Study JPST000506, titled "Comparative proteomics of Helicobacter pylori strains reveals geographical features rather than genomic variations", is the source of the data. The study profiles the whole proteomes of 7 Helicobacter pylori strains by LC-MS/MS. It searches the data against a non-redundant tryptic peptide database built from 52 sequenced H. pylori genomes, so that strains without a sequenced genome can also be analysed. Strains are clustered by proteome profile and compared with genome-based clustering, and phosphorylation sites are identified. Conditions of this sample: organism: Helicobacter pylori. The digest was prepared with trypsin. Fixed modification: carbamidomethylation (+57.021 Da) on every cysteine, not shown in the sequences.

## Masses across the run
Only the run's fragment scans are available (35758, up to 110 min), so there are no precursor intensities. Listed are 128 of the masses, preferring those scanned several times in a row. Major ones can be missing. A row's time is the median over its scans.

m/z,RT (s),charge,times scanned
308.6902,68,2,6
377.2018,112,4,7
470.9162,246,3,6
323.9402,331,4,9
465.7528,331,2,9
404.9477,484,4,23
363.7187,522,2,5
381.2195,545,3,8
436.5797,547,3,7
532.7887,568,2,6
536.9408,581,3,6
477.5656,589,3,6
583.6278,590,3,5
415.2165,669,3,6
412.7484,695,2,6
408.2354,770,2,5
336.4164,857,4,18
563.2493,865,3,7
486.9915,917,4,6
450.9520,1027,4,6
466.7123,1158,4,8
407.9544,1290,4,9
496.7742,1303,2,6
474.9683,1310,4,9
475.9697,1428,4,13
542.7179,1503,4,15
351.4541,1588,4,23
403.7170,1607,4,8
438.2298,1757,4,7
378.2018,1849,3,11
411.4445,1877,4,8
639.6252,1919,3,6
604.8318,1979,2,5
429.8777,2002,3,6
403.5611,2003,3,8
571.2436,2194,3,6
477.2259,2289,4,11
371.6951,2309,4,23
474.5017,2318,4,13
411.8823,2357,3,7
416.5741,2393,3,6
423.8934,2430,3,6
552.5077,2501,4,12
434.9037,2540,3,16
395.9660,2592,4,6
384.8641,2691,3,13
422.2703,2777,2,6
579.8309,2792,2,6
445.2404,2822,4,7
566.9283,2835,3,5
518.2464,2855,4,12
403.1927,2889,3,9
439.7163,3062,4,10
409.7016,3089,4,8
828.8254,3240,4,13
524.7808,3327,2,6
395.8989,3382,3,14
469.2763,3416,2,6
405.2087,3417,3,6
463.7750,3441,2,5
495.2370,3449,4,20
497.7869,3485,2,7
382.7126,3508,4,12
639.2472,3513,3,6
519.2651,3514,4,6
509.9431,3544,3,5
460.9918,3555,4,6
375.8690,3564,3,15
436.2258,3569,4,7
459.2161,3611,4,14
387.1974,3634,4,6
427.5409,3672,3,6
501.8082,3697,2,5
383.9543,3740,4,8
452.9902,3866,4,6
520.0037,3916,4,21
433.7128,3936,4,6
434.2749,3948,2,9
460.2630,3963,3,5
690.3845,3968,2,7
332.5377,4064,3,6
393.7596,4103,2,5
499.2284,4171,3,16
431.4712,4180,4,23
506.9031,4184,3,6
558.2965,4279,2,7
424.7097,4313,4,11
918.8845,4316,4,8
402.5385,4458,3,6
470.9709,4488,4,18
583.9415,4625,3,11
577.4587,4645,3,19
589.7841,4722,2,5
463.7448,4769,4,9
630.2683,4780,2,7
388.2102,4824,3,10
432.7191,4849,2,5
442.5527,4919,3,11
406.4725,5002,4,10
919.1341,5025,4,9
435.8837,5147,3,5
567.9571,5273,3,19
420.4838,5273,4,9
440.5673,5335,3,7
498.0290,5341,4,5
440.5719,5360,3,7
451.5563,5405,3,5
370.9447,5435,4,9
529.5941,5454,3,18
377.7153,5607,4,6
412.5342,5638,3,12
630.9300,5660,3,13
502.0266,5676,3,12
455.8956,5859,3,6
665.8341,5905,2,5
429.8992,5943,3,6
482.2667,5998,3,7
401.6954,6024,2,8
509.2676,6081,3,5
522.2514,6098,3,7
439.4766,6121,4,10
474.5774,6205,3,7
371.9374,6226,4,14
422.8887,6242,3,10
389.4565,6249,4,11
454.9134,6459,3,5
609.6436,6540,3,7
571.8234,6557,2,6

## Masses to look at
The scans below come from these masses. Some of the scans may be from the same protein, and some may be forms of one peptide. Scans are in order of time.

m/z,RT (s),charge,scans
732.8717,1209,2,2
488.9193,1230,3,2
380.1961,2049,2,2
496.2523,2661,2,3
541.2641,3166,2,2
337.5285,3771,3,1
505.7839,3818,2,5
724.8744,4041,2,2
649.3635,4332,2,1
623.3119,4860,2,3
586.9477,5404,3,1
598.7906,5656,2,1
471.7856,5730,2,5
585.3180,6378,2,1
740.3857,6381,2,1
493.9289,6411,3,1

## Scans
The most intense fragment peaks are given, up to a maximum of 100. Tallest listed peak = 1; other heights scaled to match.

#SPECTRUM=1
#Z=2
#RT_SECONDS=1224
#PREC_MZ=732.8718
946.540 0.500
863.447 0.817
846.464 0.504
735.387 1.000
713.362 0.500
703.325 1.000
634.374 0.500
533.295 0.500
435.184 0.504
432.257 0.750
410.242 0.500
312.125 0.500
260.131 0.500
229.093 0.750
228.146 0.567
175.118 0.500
Matched peaks:
y1+	175.118
y4+	432.257
y5+	533.295
y7+	735.387
y8+	863.447
Ranking:
- ILNNM(ox)QTTTSVAR | probable, 90%

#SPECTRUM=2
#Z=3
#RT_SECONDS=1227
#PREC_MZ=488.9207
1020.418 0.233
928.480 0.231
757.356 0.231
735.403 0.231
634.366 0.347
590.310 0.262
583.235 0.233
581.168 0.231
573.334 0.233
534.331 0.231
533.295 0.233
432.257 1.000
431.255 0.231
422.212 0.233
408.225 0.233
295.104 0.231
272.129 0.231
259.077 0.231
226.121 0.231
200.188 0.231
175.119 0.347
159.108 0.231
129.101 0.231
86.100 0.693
The same neutral mass as scan 1, at another charge and at about the same time. Shared peaks include that scan's y1+, y4+, y5+ and y7+.
Matched peaks:
y1+	175.119
y4+	432.257
y5+	533.295
y7+	735.403
Ranking:
- ILNNM(ox)QTTTSVAR | probable, 90%

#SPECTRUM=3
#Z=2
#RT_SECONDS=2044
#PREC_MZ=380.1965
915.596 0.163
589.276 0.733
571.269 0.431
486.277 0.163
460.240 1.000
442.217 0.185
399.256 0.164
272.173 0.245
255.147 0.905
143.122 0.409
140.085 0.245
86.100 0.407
Matched peaks:
y2-NH3+	255.147
y2+	272.173
y4+	460.240
y5-H2O+	571.269
y5+	589.276
Ranking:
- GLEGMPR | secure, 99%

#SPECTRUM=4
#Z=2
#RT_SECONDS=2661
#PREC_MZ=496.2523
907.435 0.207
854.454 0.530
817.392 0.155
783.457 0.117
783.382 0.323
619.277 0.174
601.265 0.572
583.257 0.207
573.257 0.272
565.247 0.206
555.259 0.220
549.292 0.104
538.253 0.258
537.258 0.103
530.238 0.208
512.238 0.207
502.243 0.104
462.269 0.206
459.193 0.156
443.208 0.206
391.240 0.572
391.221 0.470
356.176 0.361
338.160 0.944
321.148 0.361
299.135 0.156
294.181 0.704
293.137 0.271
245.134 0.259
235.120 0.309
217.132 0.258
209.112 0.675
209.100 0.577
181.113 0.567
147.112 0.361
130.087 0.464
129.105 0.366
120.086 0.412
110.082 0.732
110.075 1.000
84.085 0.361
Matched peaks:
y1-NH3+	130.087
y1+	147.112
b2+	209.100
y2+	294.181
b3-H2O+	338.160
b3+	356.176
y3+	391.240
b4+	443.208
y4+	462.269
a5+	502.243
b5+	530.238
y5+	549.292
b6-H2O+	583.257
b6+	601.265
y8+	854.454
Ranking:
- HAFSSAPFK | secure, 99%

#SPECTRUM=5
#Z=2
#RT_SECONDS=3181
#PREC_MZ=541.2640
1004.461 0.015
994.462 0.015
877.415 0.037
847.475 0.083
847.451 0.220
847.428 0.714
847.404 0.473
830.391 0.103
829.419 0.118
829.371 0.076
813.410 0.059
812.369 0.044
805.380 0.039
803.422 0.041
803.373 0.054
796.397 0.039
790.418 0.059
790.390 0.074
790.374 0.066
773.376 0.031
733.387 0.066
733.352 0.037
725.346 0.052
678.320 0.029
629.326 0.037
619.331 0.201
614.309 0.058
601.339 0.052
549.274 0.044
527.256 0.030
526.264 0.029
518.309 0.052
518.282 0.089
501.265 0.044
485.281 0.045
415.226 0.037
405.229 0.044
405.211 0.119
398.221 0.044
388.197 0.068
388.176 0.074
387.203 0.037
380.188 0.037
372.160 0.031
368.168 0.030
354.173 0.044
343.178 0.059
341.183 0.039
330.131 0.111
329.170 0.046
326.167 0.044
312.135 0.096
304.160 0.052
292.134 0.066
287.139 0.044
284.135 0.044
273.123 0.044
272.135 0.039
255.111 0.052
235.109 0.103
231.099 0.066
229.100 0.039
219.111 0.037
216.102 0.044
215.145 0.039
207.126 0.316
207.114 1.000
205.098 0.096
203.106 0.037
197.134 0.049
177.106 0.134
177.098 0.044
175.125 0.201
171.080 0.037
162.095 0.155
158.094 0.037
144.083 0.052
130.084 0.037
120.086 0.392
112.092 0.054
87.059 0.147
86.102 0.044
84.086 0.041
Matched peaks:
y1-NH3+	158.094
a2+	207.114
b2+	235.109
GNT-H2O internal	255.111
GNT internal	273.123
y2-NH3+	287.139
b3+	292.134
y2+	304.160
y3-H2O+	387.203
y3-NH3+	388.176
y3+	405.211
y4-NH3+	501.265
y5-H2O+	601.339
y5+	619.331
y6+	733.387
y7-NH3+	773.376
y7+	790.418
y8-H2O+	829.419
y8-NH3+	830.391
y8+	847.428
Ranking:
- SFGGNTLTER | secure, 99%

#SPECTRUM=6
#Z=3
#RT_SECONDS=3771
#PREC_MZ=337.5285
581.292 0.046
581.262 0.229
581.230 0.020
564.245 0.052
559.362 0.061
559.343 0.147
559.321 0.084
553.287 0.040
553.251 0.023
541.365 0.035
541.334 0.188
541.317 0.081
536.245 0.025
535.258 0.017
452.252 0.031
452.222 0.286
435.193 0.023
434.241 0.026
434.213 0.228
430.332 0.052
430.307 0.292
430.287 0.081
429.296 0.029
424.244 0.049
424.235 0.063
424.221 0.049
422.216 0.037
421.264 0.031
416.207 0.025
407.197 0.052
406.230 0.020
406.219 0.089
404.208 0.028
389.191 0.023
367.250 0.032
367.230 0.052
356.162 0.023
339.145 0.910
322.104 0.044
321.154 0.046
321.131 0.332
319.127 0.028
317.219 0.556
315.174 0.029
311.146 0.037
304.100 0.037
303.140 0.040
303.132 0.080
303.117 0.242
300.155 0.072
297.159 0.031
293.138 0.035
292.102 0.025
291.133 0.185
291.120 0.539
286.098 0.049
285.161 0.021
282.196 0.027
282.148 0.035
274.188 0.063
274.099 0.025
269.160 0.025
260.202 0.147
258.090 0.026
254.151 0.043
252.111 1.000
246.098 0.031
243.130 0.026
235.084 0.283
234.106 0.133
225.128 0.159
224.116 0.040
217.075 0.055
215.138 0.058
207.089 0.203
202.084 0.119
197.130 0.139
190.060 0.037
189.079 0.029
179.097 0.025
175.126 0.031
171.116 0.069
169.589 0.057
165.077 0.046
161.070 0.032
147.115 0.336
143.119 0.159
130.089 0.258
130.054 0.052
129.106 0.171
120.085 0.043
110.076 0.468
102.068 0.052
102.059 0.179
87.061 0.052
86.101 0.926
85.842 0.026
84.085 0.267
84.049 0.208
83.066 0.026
Matched peaks:
y1+	147.115
b3-H2O++	161.070
NS internal	202.084
a2+	224.116
b2-NH3+	235.084
b2+	252.111
y2+	260.202
ELG-H2O internal	282.148
b5++	291.133
ELG internal	300.155
a3+	311.146
y3+	317.219
b3-H2O+	321.131
b3+	339.145
b8-NH3++	424.221
a4+	424.235
y4+	430.307
b4-H2O+	434.213
b4-NH3+	435.193
b4+	452.222
y5-H2O+	541.334
y5+	559.343
b5-NH3+	564.245
b5+	581.262
Ranking:
- HNSLELGIK | secure, 99%

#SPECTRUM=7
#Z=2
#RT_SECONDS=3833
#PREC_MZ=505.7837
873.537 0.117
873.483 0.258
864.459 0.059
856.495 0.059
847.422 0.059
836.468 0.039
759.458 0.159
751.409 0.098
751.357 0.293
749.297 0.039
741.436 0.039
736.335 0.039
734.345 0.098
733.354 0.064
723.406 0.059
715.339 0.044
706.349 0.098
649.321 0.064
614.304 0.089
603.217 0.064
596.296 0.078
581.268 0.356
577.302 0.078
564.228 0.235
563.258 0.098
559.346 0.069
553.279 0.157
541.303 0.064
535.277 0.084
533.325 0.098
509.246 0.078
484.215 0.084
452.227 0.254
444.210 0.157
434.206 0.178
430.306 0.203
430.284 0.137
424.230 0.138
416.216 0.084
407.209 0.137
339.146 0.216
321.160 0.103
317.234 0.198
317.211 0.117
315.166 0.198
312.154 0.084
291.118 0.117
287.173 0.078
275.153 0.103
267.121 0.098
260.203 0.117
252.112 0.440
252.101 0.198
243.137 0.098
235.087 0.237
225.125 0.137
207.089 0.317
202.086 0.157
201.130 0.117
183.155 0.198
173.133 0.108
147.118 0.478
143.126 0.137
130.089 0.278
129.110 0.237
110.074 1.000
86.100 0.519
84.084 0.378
The same neutral mass as scan 6, at another charge. The peaks in common include scan 6's b2+, b3+, b4+, b5+, y4+ and y5+.
Matched peaks:
y1-NH3+	130.089
b2-NH3+	235.087
b2+	252.112
NSL internal	315.166
b3+	339.146
a4+	424.230
y4+	430.306
NSLE internal	444.210
b4+	452.227
y5+	559.346
b5-H2O+	563.258
b5+	581.268
b7-H2O+	733.354
b7-NH3+	734.345
y7-H2O+	741.436
y7+	759.458
a8+	836.468
b8-NH3+	847.422
b8+	864.459
Ranking:
- HNSLELGIK | secure, 99%

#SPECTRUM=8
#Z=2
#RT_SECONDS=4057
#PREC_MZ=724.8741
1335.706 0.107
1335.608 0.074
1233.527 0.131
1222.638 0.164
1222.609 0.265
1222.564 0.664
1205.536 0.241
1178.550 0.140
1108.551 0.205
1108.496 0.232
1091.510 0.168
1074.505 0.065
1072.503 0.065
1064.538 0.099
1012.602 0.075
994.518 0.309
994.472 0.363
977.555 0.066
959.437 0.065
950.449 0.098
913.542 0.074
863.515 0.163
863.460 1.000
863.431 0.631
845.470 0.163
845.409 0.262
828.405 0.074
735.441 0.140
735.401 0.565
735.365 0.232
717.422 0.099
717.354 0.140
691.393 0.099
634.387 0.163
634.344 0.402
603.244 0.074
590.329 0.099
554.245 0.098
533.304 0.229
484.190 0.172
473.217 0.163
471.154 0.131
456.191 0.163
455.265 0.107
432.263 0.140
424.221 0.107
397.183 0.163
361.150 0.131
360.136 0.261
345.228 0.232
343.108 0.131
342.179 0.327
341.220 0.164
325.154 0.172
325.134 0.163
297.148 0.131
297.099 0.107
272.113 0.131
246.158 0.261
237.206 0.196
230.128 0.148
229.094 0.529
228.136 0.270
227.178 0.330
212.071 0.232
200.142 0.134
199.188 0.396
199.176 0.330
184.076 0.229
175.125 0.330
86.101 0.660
Compared with scan 1, the neutral mass is about 16.00 Da lighter. Shared peaks include scan 1's y4+, y5+, y7+ and y8+.
Matched peaks:
b2+	227.178
y2+	246.158
b3+	341.220
LNN internal	342.179
y3+	345.228
NNM internal	360.136
y4+	432.263
b4+	455.265
LNNM internal	473.217
y5+	533.304
y6+	634.344
y7+	735.401
y8+	863.460
y9+	994.518
y10-NH3+	1091.510
y10+	1108.551
y11-NH3+	1205.536
y11+	1222.564
Ranking:
- ILNNMQTTTSVAR | secure, 99%

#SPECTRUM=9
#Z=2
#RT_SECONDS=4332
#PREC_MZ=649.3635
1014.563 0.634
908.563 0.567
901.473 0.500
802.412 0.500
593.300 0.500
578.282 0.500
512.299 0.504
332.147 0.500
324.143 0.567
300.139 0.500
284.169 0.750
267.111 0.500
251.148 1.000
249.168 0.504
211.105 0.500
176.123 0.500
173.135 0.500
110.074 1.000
Matched peaks:
Imm-H	110.074
y2+	284.169
b7+	802.412
b8+	901.473
y8+	908.563
b9+	1014.563
Ranking:
- KCTLGEIVIHK | probable, 90%

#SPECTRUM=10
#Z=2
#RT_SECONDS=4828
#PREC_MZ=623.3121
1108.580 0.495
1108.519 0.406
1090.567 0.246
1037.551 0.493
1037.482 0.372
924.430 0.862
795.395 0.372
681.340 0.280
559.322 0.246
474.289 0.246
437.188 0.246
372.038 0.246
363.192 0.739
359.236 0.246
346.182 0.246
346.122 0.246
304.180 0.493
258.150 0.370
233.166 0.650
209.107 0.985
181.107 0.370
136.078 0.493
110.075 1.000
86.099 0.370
Matched peaks:
Imm-L/I	86.099
Imm-Y	136.078
a2+	181.107
b2+	209.107
b3-H2O+	304.180
y3+	359.236
y7+	795.395
y8+	924.430
y10-H2O+	1090.567
y10+	1108.580
Ranking:
- HALEAYSDALR | secure, 99%

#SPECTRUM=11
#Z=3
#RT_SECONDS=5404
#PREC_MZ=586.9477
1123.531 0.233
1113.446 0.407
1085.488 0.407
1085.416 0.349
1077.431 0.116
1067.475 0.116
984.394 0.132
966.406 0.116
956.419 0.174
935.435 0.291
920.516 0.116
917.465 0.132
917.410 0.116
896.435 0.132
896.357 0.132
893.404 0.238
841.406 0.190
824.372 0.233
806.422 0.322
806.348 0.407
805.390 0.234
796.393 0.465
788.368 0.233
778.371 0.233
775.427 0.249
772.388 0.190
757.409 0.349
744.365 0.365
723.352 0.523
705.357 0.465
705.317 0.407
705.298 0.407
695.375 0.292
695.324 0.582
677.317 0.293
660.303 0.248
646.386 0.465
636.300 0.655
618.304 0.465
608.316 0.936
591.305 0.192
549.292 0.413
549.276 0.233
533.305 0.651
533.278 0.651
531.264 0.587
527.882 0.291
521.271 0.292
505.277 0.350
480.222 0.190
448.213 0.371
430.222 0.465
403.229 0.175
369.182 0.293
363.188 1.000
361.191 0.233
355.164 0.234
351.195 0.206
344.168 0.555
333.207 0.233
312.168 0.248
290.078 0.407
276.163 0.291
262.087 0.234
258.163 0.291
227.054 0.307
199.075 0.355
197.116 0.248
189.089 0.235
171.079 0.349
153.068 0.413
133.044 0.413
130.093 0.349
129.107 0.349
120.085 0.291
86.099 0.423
Matched peaks:
Imm-L/I	86.099
Imm-C(cam)	133.044
a3+	333.207
b3-NH3+	344.168
y3+	363.188
b4-H2O+	430.222
b5-H2O+	531.264
b5+	549.276
a6+	608.316
b6-H2O+	618.304
b6+	636.300
y6+	646.386
b7+	723.352
y7-H2O+	757.409
y7+	775.427
y8+	935.435
b9-H2O+	966.406
b10+	1113.446
y10+	1123.531
Ranking:
- RGFSTSSTCEIGLSEK | probable, 90%

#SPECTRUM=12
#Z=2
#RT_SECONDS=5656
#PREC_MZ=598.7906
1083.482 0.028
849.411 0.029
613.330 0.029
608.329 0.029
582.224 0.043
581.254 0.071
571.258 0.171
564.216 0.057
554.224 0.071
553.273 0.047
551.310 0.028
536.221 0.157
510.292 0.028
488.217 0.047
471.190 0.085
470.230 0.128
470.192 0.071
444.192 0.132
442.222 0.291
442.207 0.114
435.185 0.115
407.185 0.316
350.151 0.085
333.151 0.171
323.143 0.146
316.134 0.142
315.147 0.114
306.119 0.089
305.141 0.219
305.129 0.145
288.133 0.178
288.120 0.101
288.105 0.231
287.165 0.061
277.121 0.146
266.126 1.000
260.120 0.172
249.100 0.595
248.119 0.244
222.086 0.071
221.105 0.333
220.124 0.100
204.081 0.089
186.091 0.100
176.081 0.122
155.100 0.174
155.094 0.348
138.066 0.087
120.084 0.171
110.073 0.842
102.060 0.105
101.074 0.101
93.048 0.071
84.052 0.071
Matched peaks: no assignments
Ranking: none found

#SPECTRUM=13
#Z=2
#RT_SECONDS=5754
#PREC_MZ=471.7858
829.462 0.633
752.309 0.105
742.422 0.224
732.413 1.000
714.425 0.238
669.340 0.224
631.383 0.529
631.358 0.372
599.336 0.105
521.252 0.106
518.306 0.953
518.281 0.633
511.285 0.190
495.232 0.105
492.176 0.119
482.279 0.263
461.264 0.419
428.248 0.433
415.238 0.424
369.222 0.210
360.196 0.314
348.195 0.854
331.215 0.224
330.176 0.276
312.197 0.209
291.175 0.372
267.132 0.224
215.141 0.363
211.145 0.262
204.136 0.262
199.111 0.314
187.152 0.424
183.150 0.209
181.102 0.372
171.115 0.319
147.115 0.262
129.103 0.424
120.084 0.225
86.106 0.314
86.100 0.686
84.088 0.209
Matched peaks:
Imm-L/I	86.100
y1-H2O+	129.103
y1+	147.115
a2+	183.150
y2+	204.136
b2+	211.145
b3+	312.197
y4-H2O+	330.176
y4+	348.195
y9++	415.238
y5+	461.264
y6+	518.306
y7+	631.383
y8-H2O+	714.425
y8+	732.413
y9+	829.462
Ranking:
- IPTIGIGSGK | secure, 99%

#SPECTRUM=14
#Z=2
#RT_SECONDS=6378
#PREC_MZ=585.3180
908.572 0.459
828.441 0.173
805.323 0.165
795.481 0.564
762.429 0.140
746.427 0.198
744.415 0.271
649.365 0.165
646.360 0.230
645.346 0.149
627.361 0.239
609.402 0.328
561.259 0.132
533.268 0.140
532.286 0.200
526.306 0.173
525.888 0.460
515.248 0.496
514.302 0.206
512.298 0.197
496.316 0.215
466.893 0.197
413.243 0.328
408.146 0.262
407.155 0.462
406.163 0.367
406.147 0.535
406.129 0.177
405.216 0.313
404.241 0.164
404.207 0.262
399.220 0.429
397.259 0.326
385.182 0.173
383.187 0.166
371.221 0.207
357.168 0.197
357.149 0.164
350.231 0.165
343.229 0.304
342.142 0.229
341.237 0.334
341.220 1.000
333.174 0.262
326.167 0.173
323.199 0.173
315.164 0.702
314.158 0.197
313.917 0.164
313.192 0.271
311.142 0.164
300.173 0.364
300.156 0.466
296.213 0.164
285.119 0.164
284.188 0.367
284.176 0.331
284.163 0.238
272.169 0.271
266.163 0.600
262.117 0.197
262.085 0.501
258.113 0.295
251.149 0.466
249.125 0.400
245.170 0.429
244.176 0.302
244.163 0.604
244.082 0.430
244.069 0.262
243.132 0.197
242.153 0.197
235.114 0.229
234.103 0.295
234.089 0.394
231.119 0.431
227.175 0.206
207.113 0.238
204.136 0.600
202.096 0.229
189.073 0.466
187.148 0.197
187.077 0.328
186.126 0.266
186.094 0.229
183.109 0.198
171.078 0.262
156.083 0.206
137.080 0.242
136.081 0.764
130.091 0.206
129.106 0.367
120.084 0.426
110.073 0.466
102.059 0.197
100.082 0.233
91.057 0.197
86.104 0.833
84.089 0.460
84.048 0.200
Matched peaks:
Imm-H	110.073
a2+	234.089
b2+	262.085
y2-H2O+	266.163
y2+	284.176
b3-H2O+	357.168
y3+	397.259
y4+	496.316
y5+	609.402
y7+	795.481
y8+	908.572
Ranking:
- CTLGEIVIHK | probable, 90%

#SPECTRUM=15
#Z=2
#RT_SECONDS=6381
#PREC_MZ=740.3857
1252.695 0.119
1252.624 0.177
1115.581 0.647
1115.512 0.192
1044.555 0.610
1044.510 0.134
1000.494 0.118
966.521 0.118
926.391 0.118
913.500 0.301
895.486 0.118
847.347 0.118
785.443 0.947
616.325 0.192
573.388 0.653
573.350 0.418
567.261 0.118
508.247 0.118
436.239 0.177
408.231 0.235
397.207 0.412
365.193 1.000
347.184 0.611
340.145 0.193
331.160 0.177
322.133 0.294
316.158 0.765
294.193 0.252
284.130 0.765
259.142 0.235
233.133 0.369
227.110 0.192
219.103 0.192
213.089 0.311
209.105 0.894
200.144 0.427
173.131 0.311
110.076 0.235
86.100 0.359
Matched peaks:
y2-NH3+	259.142
b3-H2O+	347.184
b3+	365.193
PDAI internal	397.207
a4+	408.231
b4+	436.239
b5+	567.261
y7+	785.443
y8-H2O+	895.486
y8+	913.500
y9+	1044.555
y10+	1115.581
y11+	1252.624
Ranking:
- NIHAMQPDAIITR | probable, 90%

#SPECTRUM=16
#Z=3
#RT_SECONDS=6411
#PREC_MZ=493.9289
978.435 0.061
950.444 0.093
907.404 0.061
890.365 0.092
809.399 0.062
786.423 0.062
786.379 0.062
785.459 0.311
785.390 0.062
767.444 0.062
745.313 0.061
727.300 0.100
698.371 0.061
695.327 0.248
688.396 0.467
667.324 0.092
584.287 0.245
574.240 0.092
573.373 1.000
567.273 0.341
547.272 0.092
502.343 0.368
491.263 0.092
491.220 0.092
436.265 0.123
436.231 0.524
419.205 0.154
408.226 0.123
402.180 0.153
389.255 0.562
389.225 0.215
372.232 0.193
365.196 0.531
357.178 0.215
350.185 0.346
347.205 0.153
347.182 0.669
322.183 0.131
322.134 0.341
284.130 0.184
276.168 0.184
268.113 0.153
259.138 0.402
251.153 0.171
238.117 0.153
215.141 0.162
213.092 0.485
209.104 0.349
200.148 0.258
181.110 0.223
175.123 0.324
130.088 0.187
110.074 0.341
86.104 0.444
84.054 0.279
Same neutral mass as scan 15, at another charge. Recurring here: scan 15's b3+, b4+, b5+ and y7+.
Matched peaks:
Imm-H	110.074
HA-CO internal	181.110
HA internal	209.104
IT internal	215.141
IH internal	251.153
y2-NH3+	259.138
y2+	276.168
b3-H2O+	347.182
b3+	365.196
y3+	389.255
b4-NH3+	419.205
b4+	436.231
y4+	502.343
b5+	567.273
y5+	573.373
y6+	688.396
b6+	695.327
y7-H2O+	767.444
y7+	785.459
b8+	907.404
b9+	978.435
Ranking:
- NIHAMQPDAIITR | secure, 99%

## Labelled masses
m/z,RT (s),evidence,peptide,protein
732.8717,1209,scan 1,ILNNM(ox)QTTTSVAR,D-lactate dehydrogenase (cytochrome) (A0ABD7CDB4)
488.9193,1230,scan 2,ILNNM(ox)QTTTSVAR,D-lactate dehydrogenase (cytochrome) (A0ABD7CDB4)
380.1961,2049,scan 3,GLEGMPR,D-lactate dehydrogenase (cytochrome) (A0ABD7CDB4)
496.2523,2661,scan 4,HAFSSAPFK,pyrB
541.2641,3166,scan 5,SFGGNTLTER,Outer membrane protein (A0AAE7TRU8)
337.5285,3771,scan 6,HNSLELGIK,Outer membrane protein (A0AAE7TRU8)
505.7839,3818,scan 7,HNSLELGIK,Outer membrane protein (A0AAE7TRU8)
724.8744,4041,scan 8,ILNNMQTTTSVAR,D-lactate dehydrogenase (cytochrome) (A0ABD7CDB4)
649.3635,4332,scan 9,KCTLGEIVIHK,D-lactate dehydrogenase (cytochrome) (A0ABD7CDB4)
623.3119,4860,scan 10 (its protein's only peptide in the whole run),HALEAYSDALR,SDR family oxidoreductase (A0A7K1P1Z2) (rests on one peptide)
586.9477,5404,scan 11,RGFSTSSTCEIGLSEK,D-lactate dehydrogenase (cytochrome) (A0ABD7CDB4)
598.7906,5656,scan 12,unlabelled,-
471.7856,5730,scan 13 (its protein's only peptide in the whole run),IPTIGIGSGK,panB (rests on one peptide)
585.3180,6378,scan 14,CTLGEIVIHK,D-lactate dehydrogenase (cytochrome) (A0ABD7CDB4)
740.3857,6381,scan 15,NIHAMQPDAIITR,pyrB
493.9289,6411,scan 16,NIHAMQPDAIITR,pyrB

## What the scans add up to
- Scans 1, 2, 3, 8, 9, 11 and 14: 5 peptides of D-lactate dehydrogenase (cytochrome) (HGK51_05840, A0ABD7CDB4). These scans cover residues 316-322, 645-657, 867-877 and 914-929 of its 946 residues.
- Scans 4, 15 and 16: 2 peptides of Aspartate carbamoyltransferase (pyrB, A0ABD7CBD4). These scans cover residues 97-118 of its 307 residues.
- Scans 5, 6 and 7: 2 peptides of Outer membrane protein (HG562_07295, A0AAE7TRU8). These scans cover residues 109-118 and 203-211 of its 248 residues.